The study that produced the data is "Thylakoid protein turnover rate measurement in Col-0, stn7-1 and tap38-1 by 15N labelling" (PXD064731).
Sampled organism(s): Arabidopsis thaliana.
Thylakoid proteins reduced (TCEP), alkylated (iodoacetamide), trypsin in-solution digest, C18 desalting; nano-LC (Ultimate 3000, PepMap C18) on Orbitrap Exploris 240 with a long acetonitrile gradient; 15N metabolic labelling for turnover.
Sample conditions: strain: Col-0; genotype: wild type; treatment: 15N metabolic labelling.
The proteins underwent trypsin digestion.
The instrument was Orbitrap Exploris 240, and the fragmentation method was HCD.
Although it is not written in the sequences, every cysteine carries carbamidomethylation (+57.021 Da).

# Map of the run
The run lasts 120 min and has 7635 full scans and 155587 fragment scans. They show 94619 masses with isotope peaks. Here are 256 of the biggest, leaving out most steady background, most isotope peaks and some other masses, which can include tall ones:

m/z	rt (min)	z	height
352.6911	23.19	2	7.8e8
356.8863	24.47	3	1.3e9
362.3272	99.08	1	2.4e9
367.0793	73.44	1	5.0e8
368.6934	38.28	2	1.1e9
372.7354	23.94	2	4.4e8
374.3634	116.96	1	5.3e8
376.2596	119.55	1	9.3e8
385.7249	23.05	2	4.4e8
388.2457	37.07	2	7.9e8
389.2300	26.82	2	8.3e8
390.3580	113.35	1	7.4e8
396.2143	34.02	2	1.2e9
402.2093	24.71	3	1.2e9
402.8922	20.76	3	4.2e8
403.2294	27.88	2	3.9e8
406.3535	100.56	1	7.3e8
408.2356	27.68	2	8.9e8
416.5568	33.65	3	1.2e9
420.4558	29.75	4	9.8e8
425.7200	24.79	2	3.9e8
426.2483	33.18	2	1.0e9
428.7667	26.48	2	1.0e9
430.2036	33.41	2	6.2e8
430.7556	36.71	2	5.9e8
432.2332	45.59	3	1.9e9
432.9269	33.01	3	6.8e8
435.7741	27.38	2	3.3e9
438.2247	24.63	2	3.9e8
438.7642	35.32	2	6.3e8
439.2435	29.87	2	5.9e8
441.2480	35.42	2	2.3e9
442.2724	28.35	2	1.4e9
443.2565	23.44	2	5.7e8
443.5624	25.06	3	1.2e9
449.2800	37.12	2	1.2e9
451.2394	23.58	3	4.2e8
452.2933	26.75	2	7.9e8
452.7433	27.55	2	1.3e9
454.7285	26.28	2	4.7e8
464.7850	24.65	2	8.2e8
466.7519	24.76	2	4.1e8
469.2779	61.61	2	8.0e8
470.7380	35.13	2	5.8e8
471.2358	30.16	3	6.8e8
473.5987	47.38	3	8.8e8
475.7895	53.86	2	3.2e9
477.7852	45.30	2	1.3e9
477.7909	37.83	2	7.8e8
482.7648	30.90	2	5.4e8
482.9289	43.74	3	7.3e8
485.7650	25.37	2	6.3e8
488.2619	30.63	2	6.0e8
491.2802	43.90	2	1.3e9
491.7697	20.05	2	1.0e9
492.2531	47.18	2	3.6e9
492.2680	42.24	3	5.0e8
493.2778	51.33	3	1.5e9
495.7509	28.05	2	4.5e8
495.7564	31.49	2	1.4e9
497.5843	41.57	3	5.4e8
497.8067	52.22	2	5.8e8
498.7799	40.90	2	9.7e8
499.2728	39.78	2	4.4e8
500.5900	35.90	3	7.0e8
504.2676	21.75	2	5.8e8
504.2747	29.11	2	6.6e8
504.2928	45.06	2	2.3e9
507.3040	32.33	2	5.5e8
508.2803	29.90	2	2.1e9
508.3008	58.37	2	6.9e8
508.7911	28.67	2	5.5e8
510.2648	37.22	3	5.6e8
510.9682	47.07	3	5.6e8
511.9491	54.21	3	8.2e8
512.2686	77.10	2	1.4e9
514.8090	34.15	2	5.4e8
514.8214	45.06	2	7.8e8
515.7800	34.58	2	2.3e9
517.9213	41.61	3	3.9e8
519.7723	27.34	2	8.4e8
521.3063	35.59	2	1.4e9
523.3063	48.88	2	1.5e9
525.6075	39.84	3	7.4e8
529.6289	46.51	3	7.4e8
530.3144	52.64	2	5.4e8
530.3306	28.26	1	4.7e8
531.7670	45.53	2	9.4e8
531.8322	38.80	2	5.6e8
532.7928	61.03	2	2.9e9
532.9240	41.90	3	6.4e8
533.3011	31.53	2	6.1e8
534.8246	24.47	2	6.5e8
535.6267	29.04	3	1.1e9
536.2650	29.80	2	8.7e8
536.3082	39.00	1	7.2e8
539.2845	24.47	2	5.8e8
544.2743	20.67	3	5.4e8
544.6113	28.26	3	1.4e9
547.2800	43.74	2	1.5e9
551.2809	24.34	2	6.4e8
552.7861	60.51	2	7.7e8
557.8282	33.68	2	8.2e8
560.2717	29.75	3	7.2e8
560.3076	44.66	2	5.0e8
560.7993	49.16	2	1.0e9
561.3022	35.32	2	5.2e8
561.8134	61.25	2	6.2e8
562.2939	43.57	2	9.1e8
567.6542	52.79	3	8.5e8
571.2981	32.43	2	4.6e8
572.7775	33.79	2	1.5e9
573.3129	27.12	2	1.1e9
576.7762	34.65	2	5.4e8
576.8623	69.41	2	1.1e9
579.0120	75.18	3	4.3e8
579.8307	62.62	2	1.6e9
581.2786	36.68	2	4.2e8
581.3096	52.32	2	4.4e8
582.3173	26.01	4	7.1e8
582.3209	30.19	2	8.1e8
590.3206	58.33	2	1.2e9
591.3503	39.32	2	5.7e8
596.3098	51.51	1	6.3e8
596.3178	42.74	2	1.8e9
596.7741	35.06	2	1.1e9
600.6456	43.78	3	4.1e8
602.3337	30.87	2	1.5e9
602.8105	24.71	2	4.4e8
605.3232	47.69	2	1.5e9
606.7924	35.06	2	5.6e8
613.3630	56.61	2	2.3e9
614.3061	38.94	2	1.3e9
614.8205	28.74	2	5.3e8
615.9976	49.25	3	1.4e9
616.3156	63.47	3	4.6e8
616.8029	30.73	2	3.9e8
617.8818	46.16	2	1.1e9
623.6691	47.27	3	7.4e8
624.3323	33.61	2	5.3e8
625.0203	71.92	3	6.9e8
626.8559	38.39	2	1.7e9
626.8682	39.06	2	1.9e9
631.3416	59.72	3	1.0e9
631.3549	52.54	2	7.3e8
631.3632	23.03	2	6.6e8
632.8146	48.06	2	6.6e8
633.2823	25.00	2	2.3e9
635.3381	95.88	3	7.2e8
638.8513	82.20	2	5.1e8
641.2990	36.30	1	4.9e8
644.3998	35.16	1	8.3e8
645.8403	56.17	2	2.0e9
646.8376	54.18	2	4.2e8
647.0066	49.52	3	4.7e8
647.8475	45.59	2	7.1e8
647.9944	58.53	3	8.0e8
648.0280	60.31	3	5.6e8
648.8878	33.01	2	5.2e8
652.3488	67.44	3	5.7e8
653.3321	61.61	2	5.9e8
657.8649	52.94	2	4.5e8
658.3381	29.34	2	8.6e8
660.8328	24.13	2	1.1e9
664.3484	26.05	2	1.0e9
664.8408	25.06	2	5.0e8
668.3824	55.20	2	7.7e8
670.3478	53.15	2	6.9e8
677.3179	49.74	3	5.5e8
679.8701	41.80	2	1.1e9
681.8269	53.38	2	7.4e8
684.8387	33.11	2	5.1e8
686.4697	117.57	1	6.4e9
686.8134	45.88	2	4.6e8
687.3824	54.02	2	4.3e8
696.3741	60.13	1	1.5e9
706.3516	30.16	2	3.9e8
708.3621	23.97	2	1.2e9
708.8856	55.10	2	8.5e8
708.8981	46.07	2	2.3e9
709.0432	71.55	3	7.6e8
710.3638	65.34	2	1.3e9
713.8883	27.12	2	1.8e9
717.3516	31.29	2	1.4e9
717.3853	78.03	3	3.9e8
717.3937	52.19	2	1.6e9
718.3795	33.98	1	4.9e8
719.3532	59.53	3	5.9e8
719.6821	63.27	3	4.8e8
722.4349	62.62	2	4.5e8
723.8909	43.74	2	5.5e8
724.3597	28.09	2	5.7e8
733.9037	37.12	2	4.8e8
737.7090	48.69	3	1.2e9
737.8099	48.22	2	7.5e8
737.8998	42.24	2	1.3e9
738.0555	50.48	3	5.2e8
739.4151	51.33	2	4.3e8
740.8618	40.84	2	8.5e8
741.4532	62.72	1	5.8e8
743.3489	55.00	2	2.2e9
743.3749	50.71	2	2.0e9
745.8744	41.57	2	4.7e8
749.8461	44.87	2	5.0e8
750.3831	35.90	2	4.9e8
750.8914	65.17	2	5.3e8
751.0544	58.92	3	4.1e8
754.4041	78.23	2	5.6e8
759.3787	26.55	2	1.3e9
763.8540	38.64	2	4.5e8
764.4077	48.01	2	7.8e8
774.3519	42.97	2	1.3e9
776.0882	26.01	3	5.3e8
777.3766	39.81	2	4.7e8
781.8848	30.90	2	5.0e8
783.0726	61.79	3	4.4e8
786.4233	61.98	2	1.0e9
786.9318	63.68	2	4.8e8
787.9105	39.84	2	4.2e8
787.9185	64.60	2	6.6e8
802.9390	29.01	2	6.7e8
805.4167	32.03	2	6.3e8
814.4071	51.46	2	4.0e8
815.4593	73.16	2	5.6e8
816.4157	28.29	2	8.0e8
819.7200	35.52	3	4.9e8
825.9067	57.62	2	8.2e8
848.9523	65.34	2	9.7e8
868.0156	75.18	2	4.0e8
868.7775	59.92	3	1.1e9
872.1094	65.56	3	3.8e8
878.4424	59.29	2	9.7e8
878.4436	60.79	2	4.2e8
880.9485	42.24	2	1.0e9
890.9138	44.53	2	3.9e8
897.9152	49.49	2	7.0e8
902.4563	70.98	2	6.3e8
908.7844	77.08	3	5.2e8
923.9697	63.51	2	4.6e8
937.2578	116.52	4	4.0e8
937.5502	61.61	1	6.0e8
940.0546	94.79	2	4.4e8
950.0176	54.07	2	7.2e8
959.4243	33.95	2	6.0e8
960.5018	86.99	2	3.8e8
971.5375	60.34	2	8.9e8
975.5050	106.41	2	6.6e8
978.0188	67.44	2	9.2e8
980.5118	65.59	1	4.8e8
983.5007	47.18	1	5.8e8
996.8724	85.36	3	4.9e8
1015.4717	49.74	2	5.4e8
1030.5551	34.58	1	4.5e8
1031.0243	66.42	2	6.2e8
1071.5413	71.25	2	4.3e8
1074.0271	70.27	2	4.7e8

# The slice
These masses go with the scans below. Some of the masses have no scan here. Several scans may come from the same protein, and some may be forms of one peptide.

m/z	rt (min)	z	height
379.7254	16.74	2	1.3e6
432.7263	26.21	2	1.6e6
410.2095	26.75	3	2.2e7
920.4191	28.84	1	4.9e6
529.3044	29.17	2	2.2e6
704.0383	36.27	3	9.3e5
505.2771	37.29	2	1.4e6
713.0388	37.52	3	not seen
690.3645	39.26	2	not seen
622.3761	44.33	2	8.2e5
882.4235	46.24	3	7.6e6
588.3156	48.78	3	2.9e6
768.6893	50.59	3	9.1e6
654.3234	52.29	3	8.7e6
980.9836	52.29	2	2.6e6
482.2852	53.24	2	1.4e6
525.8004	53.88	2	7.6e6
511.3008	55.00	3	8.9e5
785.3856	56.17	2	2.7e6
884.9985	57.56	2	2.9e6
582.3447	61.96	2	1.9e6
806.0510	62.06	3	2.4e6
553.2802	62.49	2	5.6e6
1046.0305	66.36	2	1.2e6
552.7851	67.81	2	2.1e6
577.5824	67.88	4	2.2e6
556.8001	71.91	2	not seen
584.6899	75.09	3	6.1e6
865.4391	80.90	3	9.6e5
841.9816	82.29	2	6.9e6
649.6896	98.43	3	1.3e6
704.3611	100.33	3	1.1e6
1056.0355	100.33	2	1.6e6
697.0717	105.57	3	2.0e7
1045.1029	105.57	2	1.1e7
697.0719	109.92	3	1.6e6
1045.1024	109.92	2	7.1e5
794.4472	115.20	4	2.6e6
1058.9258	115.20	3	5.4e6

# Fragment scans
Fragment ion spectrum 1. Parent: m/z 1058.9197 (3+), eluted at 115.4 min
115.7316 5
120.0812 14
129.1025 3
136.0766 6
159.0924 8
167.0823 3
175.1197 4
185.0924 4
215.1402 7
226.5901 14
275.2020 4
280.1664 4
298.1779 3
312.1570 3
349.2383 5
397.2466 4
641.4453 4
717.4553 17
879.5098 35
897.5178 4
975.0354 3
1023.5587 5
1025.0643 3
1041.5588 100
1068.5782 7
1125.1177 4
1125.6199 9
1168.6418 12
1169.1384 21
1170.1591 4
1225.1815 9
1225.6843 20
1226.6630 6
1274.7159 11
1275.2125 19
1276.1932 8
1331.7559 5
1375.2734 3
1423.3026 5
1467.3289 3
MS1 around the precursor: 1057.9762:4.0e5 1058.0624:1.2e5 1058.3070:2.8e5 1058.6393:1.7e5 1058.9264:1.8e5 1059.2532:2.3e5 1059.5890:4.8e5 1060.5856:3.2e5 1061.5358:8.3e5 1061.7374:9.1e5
Top candidate: ELSPSIVISLSTGLSLFLGRFVFFNFQR - 0.90
Fragment ions: y20^2 iso1 1169.1384, y21^2 iso1 1225.6843, y22^2 iso1 1275.2125, imm F 120.0812, y20^2 1168.6418, y22^2 1274.7159, y21^2 1225.1815, y19^2 iso1 1125.6199, y18^2 1068.5782, a2 215.1402, y25^2 1423.3026, y1 175.1197, y19^2 1125.1177, b3-18 312.1570, y17^2 1025.0643

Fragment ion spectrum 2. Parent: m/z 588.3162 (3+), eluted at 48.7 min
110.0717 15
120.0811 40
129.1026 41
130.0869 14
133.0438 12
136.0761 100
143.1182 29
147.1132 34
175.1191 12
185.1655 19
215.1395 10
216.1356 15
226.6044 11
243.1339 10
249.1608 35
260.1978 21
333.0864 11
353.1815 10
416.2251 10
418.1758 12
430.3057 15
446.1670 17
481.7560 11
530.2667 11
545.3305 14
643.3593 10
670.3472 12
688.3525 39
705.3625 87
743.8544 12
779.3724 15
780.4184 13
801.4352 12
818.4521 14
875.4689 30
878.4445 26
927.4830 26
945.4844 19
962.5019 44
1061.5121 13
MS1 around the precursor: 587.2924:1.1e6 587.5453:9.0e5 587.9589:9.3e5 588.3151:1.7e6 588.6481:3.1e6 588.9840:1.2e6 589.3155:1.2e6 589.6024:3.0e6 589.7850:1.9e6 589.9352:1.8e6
Top candidate: SKIETELSGICDGILK - 0.99
Fragment ions: y6 705.3625, y9 962.5019, y1-18 129.1026, b6 688.3525, y1 147.1132, y8 875.4689, b9-18 927.4830, y2 260.1978, b9 945.4844, y4 430.3057, b2 216.1356, y1-17 130.0869, y7 818.4521, y5 545.3305, b14-17^2 743.8544, b7 801.4352, imm C(cam) 133.0438, b6-18 670.3472, internal SGIC 418.1758, y9^2 481.7560, internal CDG 333.0864, y6^2 353.1815, internal IE-28 215.1395, internal IE 243.1339
Further peaks fit a co-eluting peptide: YLDDNTIFHLNPSGR (3+, m/z 587.96): y1 175.1191, y4 416.2251, y5 530.2667, y6 643.3593, y7 780.4184

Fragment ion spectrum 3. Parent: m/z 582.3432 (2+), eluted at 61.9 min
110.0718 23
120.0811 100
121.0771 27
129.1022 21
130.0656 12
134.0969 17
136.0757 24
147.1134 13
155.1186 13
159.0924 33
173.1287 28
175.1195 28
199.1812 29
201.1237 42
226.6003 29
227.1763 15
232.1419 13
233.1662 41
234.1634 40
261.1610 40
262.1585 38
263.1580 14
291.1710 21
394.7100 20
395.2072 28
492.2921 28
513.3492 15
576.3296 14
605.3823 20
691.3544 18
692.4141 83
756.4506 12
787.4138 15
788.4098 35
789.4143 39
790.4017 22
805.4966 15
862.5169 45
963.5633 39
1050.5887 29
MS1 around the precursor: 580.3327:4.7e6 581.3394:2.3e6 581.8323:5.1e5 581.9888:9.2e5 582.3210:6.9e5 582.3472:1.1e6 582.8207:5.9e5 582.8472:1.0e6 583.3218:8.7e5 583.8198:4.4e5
Top candidate: LSTGLSLFLGR - 0.99
Fragment ions: imm F 120.0811, y6 692.4141, y8 862.5169, b2 201.1237, internal LF-28 233.1662, internal LF 261.1610, y9 963.5633, y10 1050.5887, y4 492.2921, y1 175.1195, a2 173.1287, y5 605.3823, y7 805.4966, y2 232.1419

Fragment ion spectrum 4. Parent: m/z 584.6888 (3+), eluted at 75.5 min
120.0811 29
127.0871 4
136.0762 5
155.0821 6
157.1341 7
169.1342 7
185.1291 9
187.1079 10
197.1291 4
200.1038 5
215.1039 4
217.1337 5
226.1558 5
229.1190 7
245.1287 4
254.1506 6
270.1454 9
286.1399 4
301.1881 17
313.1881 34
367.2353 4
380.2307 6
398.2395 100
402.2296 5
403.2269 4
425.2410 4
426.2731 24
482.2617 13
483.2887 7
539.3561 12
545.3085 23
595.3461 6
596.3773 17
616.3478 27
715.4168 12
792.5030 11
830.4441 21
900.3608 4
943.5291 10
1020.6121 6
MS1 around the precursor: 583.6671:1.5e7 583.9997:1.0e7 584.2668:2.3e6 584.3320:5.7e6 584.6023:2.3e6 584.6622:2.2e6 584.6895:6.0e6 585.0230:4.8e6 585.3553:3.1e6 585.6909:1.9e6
Top candidate: VAAQIIPKAVTTSTPVR - 0.25
Fragment ions: b6 596.3773, b5 483.2887

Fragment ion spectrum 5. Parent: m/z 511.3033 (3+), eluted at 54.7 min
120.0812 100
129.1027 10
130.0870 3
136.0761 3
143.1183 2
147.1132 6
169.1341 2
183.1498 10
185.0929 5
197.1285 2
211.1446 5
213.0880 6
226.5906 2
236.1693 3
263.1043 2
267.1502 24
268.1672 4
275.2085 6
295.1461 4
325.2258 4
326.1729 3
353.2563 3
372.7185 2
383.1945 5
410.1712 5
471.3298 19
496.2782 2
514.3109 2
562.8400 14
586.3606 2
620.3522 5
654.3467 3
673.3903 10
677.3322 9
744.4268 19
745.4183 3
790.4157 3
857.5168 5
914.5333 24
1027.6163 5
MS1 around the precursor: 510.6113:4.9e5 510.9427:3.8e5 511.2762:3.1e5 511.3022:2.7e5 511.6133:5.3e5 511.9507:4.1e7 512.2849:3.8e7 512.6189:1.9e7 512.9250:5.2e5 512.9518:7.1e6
Top candidate: YLLDLGLNLEQIK - 0.85
Fragment ions: y8 914.5333, y6 744.4268, y1-18 129.1027, y1 147.1132, y9 1027.6163, y7 857.5168, imm Y 136.0761, y1-17 130.0870, y6^2 372.7185, y9^2 514.3109

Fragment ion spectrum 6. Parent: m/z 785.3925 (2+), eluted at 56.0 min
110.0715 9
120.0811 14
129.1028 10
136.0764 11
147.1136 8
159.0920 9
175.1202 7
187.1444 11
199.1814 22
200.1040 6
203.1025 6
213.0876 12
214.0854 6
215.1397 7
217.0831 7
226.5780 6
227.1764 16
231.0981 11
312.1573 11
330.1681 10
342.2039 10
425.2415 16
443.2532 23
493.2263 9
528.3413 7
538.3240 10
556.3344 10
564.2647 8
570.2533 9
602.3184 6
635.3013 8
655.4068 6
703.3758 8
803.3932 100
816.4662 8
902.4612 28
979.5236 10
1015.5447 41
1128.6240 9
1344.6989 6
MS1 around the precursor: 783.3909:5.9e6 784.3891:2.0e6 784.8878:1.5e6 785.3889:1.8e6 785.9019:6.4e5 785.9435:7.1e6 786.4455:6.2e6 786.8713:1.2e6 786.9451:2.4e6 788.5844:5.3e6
Top candidate: TELDMYLEASQIR selected as M+1 - 0.90
Fragment ions: b2-18 213.0876, b2 231.0981, imm Y 136.0764, y8 979.5236, y7 816.4662, y6 703.3758, y1 175.1202, a2 203.1025

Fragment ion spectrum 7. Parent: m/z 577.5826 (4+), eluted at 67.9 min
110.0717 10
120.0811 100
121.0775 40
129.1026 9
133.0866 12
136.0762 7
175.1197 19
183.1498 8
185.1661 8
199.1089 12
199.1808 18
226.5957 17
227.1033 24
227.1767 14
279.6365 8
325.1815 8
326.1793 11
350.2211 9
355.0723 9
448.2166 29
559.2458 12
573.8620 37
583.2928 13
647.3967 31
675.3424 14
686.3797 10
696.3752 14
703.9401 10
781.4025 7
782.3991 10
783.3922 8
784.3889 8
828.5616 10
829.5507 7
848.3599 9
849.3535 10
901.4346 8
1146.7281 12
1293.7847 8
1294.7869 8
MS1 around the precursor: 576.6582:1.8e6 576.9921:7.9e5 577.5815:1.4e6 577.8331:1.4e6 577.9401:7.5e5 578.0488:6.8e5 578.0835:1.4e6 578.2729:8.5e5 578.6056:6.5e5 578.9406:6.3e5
Top candidate: VLHLVRPFLAFLPEVQSADR - 0.90
Fragment ions: imm F 120.0811, b10^2 573.8620, b11^2 647.3967, y4 448.2166, internal PE 227.1033, y1 175.1197, y6 675.3424, b10 1146.7281, y5-17 559.2458, internal PE-28 199.1089, b12^2 703.9401, imm H 110.0717, b3 350.2211, y5-18^2 279.6365, b11 iso1 1294.7869, y8 901.4346, b11 1293.7847, a2 185.1661

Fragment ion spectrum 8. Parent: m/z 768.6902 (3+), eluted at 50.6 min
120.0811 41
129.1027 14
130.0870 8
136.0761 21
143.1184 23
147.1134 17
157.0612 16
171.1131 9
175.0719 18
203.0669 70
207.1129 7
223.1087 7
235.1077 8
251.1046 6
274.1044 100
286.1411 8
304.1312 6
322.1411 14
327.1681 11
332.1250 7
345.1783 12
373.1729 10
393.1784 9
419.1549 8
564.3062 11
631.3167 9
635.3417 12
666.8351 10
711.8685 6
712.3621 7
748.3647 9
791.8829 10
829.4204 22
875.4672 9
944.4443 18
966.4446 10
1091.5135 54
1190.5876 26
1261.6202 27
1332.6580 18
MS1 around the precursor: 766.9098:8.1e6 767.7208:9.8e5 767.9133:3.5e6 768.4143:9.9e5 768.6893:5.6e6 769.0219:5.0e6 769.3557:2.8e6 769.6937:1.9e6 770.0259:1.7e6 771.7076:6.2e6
Top candidate: SDAVDSFSYAAVFDGHAGSSSVK - 0.99
Fragment ions: b3 274.1044, b2 203.0669, y11 1091.5135, imm F 120.0811, y13 1261.6202, y12 1190.5876, internal AV-28 143.1184, y9 829.4204, imm Y 136.0761, a2 175.0719, y14 1332.6580, y10 944.4443, y1 147.1134, y1-18 129.1027, internal SFS 322.1411, y7 635.3417, a4 345.1783, y6 564.3062, y14^2 666.8351, y16^2 791.8829, y19^2 966.4446, b4 373.1729, internal AV 171.1131, y13^2 631.3167, y15^2 748.3647, internal SYAA 393.1784, internal SF 235.1077, internal DAV 286.1411, y1-17 130.0870, internal SF-28 207.1129, internal SY-28 223.1087, internal SY 251.1046, internal SFS-18 304.1312

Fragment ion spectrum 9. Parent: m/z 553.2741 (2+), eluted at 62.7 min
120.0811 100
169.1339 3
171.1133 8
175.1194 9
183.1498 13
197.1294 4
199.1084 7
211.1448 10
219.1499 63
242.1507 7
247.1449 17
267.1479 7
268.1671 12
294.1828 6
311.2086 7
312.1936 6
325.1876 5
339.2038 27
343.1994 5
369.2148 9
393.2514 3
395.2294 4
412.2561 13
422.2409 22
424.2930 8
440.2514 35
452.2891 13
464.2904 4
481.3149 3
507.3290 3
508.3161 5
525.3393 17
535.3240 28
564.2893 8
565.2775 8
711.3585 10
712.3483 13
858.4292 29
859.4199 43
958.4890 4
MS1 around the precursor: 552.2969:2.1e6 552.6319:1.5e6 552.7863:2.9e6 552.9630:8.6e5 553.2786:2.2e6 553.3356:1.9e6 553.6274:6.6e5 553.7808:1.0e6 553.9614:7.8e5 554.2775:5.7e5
Top candidate: FVFFN[Deamidated]FQR - 0.55 / FVFFNFQ[Deamidated]R - 0.40
These differ only in where the modification sits.
Fragment ions (best match): imm F 120.0811, a2 219.1499, y6 859.4199, b2 247.1449, y5 712.3483, y1 175.1194, y4 565.2775, y7 958.4890

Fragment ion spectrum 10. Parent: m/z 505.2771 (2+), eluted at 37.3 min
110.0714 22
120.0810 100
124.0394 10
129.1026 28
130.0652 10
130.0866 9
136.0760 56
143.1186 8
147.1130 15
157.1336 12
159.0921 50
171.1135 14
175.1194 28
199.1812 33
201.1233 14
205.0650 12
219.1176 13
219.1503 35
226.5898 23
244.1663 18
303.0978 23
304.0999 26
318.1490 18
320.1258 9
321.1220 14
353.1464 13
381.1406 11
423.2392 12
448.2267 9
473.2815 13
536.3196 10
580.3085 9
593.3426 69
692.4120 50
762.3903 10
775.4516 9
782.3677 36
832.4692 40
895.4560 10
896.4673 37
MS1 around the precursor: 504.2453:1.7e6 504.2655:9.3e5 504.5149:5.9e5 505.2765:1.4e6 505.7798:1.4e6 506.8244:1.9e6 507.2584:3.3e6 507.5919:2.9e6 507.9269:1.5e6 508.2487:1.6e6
Top candidate: IGM[Oxidation]VGLFTR - 0.99
Fragment ions: imm F 120.0810, y5 593.3426, y6 692.4120, y8-64 832.4692, y8 896.4673, y1 175.1194, b3 318.1490, b2 171.1135, p-64^2 473.2815, y3 423.2392, y4 536.3196, y7-64 775.4516, a2 143.1186

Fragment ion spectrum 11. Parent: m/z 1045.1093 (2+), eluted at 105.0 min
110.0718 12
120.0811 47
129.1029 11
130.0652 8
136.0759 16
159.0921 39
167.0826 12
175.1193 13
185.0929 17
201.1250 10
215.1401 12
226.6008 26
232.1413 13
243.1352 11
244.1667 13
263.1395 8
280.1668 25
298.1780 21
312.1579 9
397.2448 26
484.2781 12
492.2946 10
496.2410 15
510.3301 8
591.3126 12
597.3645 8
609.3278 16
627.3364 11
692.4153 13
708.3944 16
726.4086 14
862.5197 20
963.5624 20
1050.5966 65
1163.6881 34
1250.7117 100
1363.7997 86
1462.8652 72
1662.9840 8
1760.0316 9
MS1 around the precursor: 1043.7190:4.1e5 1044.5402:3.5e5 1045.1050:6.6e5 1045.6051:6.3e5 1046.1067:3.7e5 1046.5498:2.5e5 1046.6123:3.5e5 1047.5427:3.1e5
Relative to scan 3, this peptide measures about 925.53 Da heavier. Recurring here: that scan's y1, y2, y4, y6, y8, y9 and y10.
Top candidate: ELSPSIVISLSTGLSLFLGR - 0.99
Fragment ions: y12 1250.7117, y13 1363.7997, y14 1462.8652, y10 1050.5966, imm F 120.0811, y11 1163.6881, internal PSIV 397.2448, internal LSP-18 280.1668, internal LSP 298.1780, y9 963.5624, y8 862.5197, internal SP 185.0929, b7-18 708.3944, b6-18 609.3278, b5-18 496.2410, b7 726.4086, y6 692.4153, y2 232.1413, y1 175.1193, internal SP-18 167.0826, a2 215.1401, b6 627.3364, b2 243.1352, internal LS 201.1250, y4 492.2946, b3-18 312.1579, y17 1760.0316, y16 1662.9840, internal PSIVI 510.3301, internal PSIVIS 597.3645

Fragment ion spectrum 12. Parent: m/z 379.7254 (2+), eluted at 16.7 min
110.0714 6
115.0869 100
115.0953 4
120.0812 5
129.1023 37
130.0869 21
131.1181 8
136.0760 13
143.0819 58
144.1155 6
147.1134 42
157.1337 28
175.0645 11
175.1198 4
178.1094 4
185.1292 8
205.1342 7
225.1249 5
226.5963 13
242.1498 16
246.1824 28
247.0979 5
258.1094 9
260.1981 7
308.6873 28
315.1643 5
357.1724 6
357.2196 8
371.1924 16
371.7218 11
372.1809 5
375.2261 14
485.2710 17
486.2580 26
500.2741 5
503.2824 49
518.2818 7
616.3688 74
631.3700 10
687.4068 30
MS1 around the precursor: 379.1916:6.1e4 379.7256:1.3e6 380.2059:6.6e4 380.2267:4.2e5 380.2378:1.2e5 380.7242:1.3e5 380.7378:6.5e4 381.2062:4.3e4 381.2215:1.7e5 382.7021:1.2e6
Top candidate: AAIQEVK - 0.95
Fragment ions: a2 115.0869, y5 616.3688, b2 143.0819, y4 503.2824, y1 147.1134, y1-18 129.1023, y6 687.4068, y2 246.1824, internal AI-28 157.1337, y5^2 308.6873, y4-17 486.2580, y1-17 130.0869, y4-18 485.2710, internal IQ 242.1498, internal IQE 371.1924, y3 375.2261, internal QE 258.1094, internal AI 185.1292

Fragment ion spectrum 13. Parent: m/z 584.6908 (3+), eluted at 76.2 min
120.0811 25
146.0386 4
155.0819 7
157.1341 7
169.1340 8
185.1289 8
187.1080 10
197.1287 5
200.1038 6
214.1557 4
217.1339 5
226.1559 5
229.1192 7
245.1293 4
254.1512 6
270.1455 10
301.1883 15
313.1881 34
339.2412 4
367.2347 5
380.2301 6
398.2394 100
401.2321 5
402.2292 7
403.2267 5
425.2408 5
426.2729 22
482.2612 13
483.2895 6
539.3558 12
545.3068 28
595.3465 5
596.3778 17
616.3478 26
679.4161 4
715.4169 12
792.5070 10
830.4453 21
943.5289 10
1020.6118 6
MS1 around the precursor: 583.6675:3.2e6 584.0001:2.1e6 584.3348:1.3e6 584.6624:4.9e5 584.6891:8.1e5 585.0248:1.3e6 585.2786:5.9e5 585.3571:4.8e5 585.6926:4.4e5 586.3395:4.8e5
Top candidate: VAAQIIPKAVTTSTPVR - 0.30
Fragment ions: b6 596.3778, b5 483.2895, a3 214.1557

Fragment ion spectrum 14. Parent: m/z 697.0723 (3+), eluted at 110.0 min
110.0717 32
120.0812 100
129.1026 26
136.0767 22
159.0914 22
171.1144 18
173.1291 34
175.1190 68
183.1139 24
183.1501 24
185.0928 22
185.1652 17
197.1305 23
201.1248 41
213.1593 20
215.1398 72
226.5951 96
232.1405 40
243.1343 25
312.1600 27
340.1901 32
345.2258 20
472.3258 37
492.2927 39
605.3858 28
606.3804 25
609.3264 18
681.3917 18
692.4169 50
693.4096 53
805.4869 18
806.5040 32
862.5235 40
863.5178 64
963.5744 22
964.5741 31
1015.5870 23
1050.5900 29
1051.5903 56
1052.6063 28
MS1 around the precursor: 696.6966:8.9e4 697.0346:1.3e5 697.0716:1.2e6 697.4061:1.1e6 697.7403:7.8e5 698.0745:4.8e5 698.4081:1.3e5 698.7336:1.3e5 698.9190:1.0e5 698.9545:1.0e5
Same neutral mass as scan 11, at another charge, but 5 min later. The peaks in common include scan 11's b2, y1, y2, y4, y6, y8, y9 and y10.
Top candidate: ELSPSIVISLSTGLSLFLGR - 0.99
Fragment ions: imm F 120.0812, a2 215.1398, y1 175.1190, y6 692.4169, internal LS 201.1248, y8 862.5235, y2 232.1405, y4 492.2927, internal LS-28 173.1291, y10 1050.5900, y5 605.3858, b3-18 312.1600, b2 243.1343, internal LS-18 183.1139, internal SP 185.0928, y9 963.5744, internal IV 213.1593, y3 345.2258, y7 805.4869, internal GL 171.1144, b6-18 609.3264, internal IV-28 185.1652

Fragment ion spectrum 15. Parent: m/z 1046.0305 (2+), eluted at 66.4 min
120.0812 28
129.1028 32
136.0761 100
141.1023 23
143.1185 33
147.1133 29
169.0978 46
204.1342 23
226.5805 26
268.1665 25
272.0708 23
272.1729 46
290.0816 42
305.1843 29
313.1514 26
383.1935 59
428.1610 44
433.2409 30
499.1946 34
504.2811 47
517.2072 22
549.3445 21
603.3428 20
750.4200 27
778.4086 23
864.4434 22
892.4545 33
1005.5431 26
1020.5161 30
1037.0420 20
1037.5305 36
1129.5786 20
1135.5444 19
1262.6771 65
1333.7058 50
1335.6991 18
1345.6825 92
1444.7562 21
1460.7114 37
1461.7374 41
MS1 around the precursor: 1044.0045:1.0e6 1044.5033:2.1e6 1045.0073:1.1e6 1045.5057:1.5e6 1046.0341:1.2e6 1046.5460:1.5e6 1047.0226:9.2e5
Top candidate: ECVGALQAGSLLNGGDFAAIK - 0.90
Fragment ions: y13 1262.6771, y14 1333.7058, b4-18 428.1610, b2 290.0816, p-17^2 1037.5305, b5-18 499.1946, y9 892.4545, y1-18 129.1028, y1 147.1133, imm F 120.0812, y10 1005.5431, b2-18 272.0708, y8 778.4086, b5 517.2072, y15-17 1444.7562, y5 549.3445, p-18^2 1037.0420

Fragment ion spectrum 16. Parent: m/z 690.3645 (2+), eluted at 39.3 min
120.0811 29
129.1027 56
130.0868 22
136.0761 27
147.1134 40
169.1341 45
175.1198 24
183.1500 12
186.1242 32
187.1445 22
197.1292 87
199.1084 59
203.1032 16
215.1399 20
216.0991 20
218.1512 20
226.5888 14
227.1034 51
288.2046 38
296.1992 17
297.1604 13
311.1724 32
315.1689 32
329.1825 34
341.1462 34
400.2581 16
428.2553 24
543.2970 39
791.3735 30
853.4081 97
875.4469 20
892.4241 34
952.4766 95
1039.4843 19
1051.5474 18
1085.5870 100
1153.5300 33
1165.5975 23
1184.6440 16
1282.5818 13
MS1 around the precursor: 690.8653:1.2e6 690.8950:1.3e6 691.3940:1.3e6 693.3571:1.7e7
Top candidate: ITNVVGTYEDLR - 0.99
Fragment ions: y7 853.4081, y8 952.4766, b2-18 197.1292, y2 288.2046, b3 329.1825, b3-18 311.1724, internal TNV 315.1689, imm Y 136.0761, y1 175.1198, b4 428.2553, y10 1165.5975, a2 187.1445, b2 215.1399, y9 1051.5474, a4 400.2581

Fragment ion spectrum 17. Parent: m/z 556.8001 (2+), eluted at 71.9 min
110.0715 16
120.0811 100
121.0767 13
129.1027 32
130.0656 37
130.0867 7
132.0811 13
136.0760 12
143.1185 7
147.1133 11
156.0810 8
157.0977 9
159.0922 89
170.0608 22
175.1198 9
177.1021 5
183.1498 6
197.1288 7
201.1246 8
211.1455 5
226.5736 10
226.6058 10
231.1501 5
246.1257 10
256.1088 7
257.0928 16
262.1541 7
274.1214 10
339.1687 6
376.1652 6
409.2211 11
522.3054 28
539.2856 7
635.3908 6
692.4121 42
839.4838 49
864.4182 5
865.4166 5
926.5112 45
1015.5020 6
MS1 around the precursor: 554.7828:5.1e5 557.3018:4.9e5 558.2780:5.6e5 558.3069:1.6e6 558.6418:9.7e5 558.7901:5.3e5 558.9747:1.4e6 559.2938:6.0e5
Top candidate: WSFGILFSR - 0.99
Fragment ions: imm F 120.0811, imm W 159.0922, y7 839.4838, y8 926.5112, y6 692.4121, y4 522.3054, y3 409.2211, b2 274.1214, a2 246.1257, y1 175.1198, y2 262.1541, b2-18 256.1088, y5 635.3908

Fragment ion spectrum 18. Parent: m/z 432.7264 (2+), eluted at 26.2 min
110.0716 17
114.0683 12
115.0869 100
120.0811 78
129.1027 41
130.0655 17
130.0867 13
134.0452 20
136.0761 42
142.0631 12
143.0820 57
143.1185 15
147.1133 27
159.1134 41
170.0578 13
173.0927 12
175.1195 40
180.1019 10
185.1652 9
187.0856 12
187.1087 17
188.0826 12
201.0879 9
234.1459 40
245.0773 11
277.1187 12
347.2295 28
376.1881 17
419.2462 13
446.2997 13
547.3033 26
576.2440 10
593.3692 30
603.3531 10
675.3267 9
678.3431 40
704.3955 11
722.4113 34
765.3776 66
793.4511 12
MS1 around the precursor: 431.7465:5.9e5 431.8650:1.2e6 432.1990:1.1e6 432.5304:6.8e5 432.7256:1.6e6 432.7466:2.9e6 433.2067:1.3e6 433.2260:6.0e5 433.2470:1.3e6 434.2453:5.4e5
Top candidate: VSMQMIR - 0.99
Fragment ions: y6 765.3776, a2 159.1134, y1 175.1195, y5 678.3431, y4 547.3033, b2 187.1087, y3 419.2462
Further peaks fit a co-eluting peptide: AAEFVISK (2+, m/z 432.75): b2 143.0820, y1 147.1133, y2 234.1459, y3 347.2295, y4 446.2997, y5 593.3692, y6 722.4113, y7 793.4511

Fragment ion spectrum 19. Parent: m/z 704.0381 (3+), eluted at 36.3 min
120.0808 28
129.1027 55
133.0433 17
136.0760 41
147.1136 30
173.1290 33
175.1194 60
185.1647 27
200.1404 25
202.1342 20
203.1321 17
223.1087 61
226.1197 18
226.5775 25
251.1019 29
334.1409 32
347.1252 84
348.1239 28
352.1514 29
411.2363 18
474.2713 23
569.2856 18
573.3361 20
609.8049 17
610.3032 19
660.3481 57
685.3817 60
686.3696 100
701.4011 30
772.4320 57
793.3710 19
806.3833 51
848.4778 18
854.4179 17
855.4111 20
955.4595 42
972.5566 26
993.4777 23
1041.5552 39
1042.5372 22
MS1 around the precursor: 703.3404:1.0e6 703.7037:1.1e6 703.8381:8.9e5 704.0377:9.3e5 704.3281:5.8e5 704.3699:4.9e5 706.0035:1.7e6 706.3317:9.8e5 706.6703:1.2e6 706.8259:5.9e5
Top candidate: KHGNVQLACESLAQVALDR selected as M+1 - 0.90
Fragment ions: y1 175.1194, y7 772.4320, y6 701.4011, y9 972.5566, y4 474.2713, y5 573.3361, b8 848.4778, b10^2 569.2856, imm C(cam) 133.0433

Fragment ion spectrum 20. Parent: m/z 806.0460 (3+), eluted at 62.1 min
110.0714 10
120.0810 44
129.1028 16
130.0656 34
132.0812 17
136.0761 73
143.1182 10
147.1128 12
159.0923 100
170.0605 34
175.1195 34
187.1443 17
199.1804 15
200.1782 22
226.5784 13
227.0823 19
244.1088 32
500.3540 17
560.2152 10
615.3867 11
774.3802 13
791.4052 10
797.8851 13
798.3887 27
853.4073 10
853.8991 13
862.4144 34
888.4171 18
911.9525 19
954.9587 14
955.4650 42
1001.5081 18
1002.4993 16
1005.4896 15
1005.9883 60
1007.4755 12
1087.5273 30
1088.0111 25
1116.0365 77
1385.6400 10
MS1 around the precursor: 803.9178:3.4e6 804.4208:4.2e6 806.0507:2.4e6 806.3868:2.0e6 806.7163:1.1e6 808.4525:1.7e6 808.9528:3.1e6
Top candidate: WGYTSVQGFRDEMEDDIVIR - 0.90
Fragment ions: imm W 159.0923, imm Y 136.0761, imm F 120.0810, y1 175.1195, b2 244.1088, y4 500.3540, y17^2 1005.4896, y16^2 954.9587, y13^2 797.8851, y5 615.3867, y14-17^2 853.4073

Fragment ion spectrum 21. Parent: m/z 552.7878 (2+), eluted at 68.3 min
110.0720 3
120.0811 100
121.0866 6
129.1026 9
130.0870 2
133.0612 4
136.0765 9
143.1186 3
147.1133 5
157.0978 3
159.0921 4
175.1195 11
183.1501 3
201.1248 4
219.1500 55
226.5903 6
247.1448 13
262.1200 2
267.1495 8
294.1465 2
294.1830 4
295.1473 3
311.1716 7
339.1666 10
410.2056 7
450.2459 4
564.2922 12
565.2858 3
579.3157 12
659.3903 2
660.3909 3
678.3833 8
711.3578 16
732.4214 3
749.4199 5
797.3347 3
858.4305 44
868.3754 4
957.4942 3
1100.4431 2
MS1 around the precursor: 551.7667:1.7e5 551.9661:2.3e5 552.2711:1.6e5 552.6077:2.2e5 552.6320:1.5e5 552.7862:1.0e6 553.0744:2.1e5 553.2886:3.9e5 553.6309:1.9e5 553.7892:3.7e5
Top candidate: FVFFNFQR - 0.99
Fragment ions: imm F 120.0811, a2 219.1500, y6 858.4305, y5 711.3578, b2 247.1448, y4 564.2922, y1 175.1195, internal FF-28 267.1495, y3 450.2459, y7 957.4942, internal FF 295.1473, internal FN 262.1200

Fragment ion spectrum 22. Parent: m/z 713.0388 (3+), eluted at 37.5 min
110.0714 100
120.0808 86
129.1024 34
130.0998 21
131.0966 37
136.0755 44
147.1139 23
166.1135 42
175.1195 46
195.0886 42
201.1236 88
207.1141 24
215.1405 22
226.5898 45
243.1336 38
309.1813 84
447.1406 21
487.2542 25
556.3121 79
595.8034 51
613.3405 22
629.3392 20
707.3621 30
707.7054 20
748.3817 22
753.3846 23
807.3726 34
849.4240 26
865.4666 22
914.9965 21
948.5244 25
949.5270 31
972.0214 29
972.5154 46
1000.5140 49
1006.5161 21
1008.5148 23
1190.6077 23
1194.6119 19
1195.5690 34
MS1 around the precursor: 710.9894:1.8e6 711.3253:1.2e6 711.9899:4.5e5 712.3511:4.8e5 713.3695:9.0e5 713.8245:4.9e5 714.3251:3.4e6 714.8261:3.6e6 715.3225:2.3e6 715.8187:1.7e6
Top candidate: HGNVQLACESLAQVALDRR - 0.90
Fragment ions: imm H 110.0714, y10-17^2 556.3121, y18^2 1000.5140, y17^2 iso1 972.5154, y1 175.1195, y2^2 166.1135, b2 195.0886, p-17^3 707.3621, y17^2 972.0214, y5-17 613.3405, y15^2 865.4666, y16^2 914.9965, y11^2 629.3392

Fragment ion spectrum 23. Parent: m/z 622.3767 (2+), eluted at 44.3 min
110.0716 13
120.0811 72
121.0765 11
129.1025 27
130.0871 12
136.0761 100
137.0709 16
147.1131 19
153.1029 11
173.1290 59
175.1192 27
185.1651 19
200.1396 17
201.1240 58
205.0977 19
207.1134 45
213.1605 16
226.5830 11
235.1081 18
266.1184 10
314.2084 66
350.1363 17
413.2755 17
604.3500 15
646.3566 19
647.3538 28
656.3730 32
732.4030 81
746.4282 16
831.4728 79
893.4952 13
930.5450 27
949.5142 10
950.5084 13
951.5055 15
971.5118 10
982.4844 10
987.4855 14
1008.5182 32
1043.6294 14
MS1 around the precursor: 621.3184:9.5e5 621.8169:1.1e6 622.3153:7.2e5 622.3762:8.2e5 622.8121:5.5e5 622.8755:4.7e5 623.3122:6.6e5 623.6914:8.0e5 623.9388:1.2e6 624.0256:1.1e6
Top candidate: unknown

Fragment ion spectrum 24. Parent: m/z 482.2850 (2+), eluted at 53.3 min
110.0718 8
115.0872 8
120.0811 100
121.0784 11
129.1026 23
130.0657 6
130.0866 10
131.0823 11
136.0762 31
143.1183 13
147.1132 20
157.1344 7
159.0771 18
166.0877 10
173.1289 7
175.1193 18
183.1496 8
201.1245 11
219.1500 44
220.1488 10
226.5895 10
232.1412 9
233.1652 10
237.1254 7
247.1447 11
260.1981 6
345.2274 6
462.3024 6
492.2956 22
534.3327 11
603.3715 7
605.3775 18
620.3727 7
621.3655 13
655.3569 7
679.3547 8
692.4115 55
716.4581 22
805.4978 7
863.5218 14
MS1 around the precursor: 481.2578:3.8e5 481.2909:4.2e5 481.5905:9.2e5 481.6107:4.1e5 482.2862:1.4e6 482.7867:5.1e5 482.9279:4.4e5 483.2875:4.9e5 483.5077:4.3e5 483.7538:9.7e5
Against scan 3, this peptide measures about 200.12 Da lighter. Shared peaks include that scan's y1, y2, y4, y5, y6 and y7.
Top candidate: TGLSLFLGR - 0.99
Fragment ions: imm F 120.0811, y6 692.4115, y4 492.2956, b2 159.0771, y5 605.3775, y1 175.1193, a2 131.0823, internal LS 201.1245, y2 232.1412, y7 805.4978, internal LS-28 173.1289, y3 345.2274

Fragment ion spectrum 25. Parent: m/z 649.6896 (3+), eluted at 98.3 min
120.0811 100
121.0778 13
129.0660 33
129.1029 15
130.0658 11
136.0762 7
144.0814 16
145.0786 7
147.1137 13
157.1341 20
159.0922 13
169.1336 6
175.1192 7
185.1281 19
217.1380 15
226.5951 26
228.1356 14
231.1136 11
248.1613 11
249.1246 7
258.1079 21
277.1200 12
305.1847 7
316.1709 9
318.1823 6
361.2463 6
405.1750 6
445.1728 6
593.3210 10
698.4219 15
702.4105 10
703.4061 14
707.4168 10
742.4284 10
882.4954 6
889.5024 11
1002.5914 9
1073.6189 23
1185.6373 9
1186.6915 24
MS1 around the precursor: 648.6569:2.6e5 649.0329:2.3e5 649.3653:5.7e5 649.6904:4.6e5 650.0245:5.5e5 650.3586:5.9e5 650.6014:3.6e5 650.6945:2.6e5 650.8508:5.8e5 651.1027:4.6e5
Top candidate: GAEFEGAVIALFHMLITK - 0.99
Fragment ions: imm F 120.0811, b2 129.0660, y10 1186.6915, y9 1073.6189, b3 258.1079, internal IA-28 157.1341, internal IA 185.1281, y1-18 129.1029, y13-18^2 698.4219, internal GAV 228.1356, y1 147.1137, internal EF 277.1200, y7 889.5024, y2 248.1613, y13^2 707.4168, y6 742.4284, y8 1002.5914, internal EF-28 249.1246, b4 405.1750, y3 361.2463

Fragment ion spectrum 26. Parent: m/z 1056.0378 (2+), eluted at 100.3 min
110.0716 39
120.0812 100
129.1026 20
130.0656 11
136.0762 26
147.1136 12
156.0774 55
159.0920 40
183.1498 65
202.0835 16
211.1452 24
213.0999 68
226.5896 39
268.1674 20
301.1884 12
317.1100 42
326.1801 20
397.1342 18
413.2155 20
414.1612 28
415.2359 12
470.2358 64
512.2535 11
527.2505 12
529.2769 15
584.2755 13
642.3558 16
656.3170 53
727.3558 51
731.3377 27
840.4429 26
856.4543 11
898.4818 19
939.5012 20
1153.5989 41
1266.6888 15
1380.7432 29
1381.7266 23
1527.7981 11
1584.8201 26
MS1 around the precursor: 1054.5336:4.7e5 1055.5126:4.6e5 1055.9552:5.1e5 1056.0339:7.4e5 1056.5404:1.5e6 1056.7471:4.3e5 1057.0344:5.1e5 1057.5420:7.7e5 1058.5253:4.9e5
Top candidate: SNDPIGFNIVDVLAWGSIGH - 0.99
Fragment ions: imm F 120.0812, y2 213.0999, internal PI-28 183.1498, y5 470.2358, y1 156.0774, y6 656.3170, y7 727.3558, b3 317.1100, y11 1153.5989, imm W 159.0920, imm H 110.0716, y13 1380.7432, b4 414.1612, b7 731.3377, y15 1584.8201, y8 840.4429, internal PI 211.1452, internal PIG 268.1674, y4 413.2155, y9 939.5012, y3 326.1801, b4-17 397.1342, b2 202.0835, y12 1266.6888, internal PIGFN 529.2769, b6 584.2755, b5 527.2505, internal PIGF 415.2359, y14 1527.7981

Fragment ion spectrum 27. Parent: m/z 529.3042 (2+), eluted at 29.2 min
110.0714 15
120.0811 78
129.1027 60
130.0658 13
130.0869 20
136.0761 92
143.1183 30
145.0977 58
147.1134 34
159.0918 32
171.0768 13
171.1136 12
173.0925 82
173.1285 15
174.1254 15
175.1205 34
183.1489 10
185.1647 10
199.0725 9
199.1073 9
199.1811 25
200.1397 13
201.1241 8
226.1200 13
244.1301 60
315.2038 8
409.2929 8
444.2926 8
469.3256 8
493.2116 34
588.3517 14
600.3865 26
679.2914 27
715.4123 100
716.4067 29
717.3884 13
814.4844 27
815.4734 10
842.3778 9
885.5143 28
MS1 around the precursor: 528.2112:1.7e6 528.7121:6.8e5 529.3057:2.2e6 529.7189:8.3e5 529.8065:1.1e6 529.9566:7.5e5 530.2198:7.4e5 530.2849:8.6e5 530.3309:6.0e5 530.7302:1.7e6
Top candidate: TAAVN[Deamidated]GVLVGR - 0.99
Fragment ions: y7 715.4123, b2 173.0925, b3 244.1301, a2 145.0977, y1 175.1205, y9 885.5143, y8 814.4844, y6 600.3865, b3-18 226.1200, y4 444.2926

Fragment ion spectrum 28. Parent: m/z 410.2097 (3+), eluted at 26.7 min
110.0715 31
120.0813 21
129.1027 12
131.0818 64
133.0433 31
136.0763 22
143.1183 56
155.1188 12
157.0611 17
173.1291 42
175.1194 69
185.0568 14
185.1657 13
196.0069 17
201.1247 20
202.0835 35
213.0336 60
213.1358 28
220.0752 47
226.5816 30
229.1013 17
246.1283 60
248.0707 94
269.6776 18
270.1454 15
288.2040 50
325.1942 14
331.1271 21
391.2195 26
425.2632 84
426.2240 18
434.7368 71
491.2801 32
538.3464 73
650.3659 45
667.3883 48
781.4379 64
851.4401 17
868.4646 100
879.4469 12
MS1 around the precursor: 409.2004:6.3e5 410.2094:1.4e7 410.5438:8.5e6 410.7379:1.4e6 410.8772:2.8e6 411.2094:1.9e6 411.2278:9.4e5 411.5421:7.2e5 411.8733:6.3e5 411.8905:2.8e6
Top candidate: none found

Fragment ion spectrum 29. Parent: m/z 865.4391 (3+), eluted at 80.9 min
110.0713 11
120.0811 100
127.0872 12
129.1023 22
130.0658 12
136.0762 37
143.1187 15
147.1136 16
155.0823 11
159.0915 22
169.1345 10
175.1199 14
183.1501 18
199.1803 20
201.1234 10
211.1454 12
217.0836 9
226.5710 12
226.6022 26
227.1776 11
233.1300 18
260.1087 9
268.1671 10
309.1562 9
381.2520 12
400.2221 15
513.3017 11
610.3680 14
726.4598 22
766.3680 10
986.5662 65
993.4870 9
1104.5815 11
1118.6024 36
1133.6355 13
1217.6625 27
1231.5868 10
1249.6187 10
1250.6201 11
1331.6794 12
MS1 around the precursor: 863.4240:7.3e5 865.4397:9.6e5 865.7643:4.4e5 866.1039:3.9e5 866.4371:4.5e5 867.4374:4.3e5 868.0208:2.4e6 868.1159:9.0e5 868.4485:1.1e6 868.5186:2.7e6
Top candidate: LIEEELETNCTEFPYPDLLIR - 0.90
Fragment ions: imm F 120.0811, y8 986.5662, imm Y 136.0762, y6 726.4598, a2 199.1803, y1 175.1199, y9 1133.6355, b2 227.1776

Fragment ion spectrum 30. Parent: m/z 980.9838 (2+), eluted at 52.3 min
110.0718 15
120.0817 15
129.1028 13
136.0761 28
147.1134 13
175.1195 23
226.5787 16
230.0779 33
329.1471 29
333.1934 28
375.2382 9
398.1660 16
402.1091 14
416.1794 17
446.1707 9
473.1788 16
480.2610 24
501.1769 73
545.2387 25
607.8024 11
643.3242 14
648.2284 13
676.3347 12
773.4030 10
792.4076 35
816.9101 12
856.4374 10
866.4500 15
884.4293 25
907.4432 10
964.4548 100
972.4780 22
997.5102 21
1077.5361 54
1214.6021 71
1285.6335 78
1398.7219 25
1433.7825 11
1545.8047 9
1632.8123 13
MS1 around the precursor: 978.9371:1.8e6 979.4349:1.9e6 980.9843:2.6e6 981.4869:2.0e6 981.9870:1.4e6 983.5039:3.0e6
Top candidate: NDVSFIAHIGDSCAVLSR - 0.99
Fragment ions: y9 964.4548, y12 1285.6335, y11 1214.6021, y10 1077.5361, y7 792.4076, b2 230.0779, b3 329.1471, y13 1398.7219, b8 884.4293, b5-18 545.2387, y1 175.1195, p-17^2 972.4780, b9 997.5102, b4 416.1794, b4-18 398.1660, imm F 120.0817, y16^2 866.4500, imm H 110.0718, y12^2 643.3242, y15 1632.8123, b6 676.3347, y15^2 816.9101, y11^2 607.8024, y8 907.4432, a8 856.4374, y14^2 773.4030, y3 375.2382, y14 1545.8047

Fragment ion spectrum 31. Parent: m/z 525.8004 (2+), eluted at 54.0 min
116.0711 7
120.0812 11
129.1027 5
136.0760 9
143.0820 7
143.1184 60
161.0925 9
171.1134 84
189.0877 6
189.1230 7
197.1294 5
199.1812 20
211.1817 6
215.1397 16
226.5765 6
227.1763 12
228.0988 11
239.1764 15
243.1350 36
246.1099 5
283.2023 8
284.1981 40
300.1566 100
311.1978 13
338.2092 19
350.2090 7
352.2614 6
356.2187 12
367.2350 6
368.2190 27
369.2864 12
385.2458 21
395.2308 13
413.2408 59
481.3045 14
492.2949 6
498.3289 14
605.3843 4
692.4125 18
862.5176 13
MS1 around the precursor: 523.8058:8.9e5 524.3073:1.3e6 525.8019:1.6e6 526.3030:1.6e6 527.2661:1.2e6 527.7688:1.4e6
Compared with scan 24, this peptide measures about 87.03 Da heavier. Recurring here: scan 24's y4, y5 and y6. Moved by the same mass: that scan's b2 to 246.1099 (b3 here).
Top candidate: STGLSLFLGR - 0.90
Fragment ions: y6 692.4125, y8 862.5176, imm F 120.0812, b3-18 228.0988, a2 161.0925, y4 492.2949, b2 189.0877, b3 246.1099, y5 605.3843

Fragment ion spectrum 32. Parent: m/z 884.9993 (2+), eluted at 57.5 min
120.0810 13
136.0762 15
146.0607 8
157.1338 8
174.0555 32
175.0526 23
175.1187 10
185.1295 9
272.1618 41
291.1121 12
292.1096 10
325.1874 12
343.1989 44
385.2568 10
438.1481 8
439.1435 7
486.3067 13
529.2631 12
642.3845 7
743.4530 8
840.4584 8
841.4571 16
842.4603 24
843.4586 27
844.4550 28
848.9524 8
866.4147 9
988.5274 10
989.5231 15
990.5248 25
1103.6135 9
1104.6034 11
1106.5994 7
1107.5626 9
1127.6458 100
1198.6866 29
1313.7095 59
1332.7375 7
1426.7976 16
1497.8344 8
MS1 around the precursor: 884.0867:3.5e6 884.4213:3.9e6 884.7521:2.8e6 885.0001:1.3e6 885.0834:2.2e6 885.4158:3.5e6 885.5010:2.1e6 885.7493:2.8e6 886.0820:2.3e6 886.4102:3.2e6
Top candidate: SAIAIDAPSSLTGVTPIR - 0.99
Fragment ions: y11 1127.6458, y13 1313.7095, b4 343.1989, b3 272.1618, y12 1198.6866, y14 1426.7976, y4 486.3067, b4-18 325.1874, y3 385.2568, y1 175.1187, internal AI 185.1295, y15 1497.8344, internal AI-28 157.1338

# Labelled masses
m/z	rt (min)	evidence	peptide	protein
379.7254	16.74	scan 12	AAIQEVK	PPH1
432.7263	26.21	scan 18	VSMQMIR	RH37 (or a close relative)
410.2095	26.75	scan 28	unknown	-
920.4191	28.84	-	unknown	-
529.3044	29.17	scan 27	TAAVN[Deamidated]GVLVGR	EMB2731
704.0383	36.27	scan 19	KHGNVQLACESLAQVALDR selected as M+1	PPH1
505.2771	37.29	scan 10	IGM[Oxidation]VGLFTR	MPT3
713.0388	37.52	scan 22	HGNVQLACESLAQVALDRR	PPH1
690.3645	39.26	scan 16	ITNVVGTYEDLR	hypothetical protein (A0A384KCR9)
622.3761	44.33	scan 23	unknown	-
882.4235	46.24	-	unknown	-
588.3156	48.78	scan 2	SKIETELSGICDGILK	GRF2
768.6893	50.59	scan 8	SDAVDSFSYAAVFDGHAGSSSVK	PPH1
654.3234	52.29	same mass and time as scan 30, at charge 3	NDVSFIAHIGDSCAVLSR	PPH1
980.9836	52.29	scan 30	NDVSFIAHIGDSCAVLSR	PPH1
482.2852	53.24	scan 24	TGLSLFLGR	PSAG
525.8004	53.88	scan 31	STGLSLFLGR	PSAG
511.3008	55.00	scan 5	YLLDLGLNLEQIK	MTERF5
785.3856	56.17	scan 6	TELDMYLEASQIR selected as M+1	hypothetical protein (A0A384KCR9)
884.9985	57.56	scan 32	SAIAIDAPSSLTGVTPIR	PPH1
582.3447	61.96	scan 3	LSTGLSLFLGR	PSAG
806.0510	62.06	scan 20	WGYTSVQGFRDEMEDDIVIR	PPH1
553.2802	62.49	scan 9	FVFFN[Deamidated]FQR (site uncertain)	PSAG
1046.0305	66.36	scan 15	ECVGALQAGSLLNGGDFAAIK	PPH1
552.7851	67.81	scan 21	FVFFNFQR	PSAG
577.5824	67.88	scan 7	VLHLVRPFLAFLPEVQSADR	Translocon Sec61/SecY plug domain-containing protein (A0A654EF34)
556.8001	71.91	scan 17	WSFGILFSR	hypothetical protein (A0A384KCR9)
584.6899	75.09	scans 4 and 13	VAAQIIPKAVTTSTPVR (only a guess)	GAPB, if the peptide is right
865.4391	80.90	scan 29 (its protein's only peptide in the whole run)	LIEEELETNCTEFPYPDLLIR	At5g58770 (rests on one peptide)
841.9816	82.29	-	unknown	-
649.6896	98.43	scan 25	GAEFEGAVIALFHMLITK	Translocon Sec61/SecY plug domain-containing protein (A0A654EF34)
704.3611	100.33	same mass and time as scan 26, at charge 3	SNDPIGFNIVDVLAWGSIGH	PSAG
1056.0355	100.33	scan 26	SNDPIGFNIVDVLAWGSIGH	PSAG
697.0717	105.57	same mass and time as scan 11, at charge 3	ELSPSIVISLSTGLSLFLGR	PSAG
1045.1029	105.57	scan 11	ELSPSIVISLSTGLSLFLGR	PSAG
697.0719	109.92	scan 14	ELSPSIVISLSTGLSLFLGR	PSAG
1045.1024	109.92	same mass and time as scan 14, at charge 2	ELSPSIVISLSTGLSLFLGR	PSAG
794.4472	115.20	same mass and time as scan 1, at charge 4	ELSPSIVISLSTGLSLFLGRFVFFNFQR	PSAG
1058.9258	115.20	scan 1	ELSPSIVISLSTGLSLFLGRFVFFNFQR	PSAG

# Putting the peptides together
- Scans 1, 3, 9, 11, 14, 21, 24, 26 and 31: 7 peptides of Photosystem I reaction center subunit V, chloroplastic (PSAG, Q9S7N7). These scans cover residues 61-88 and 121-140 of its 160 residues.
- Scans 6, 16 and 17: 3 peptides of hypothetical protein (At3g07670, A0A384KCR9). These scans cover residues 186-198, 205-216 and 239-247 of its 504 residues.
- Scans 7 and 25: 2 peptides of Translocon Sec61/SecY plug domain-containing protein (AN1_LOCUS2975, A0A654EF34). These scans cover residues 7-26 and 209-226 of its 475 residues.
- Scans 8, 12, 15, 19, 20, 22, 30 and 32: 8 peptides of Protein phosphatase 2C 57 (PPH1, P49599). These scans cover residues 42-102, 111-131, 170-187, 206-212 and 317-336 of its 388 residues.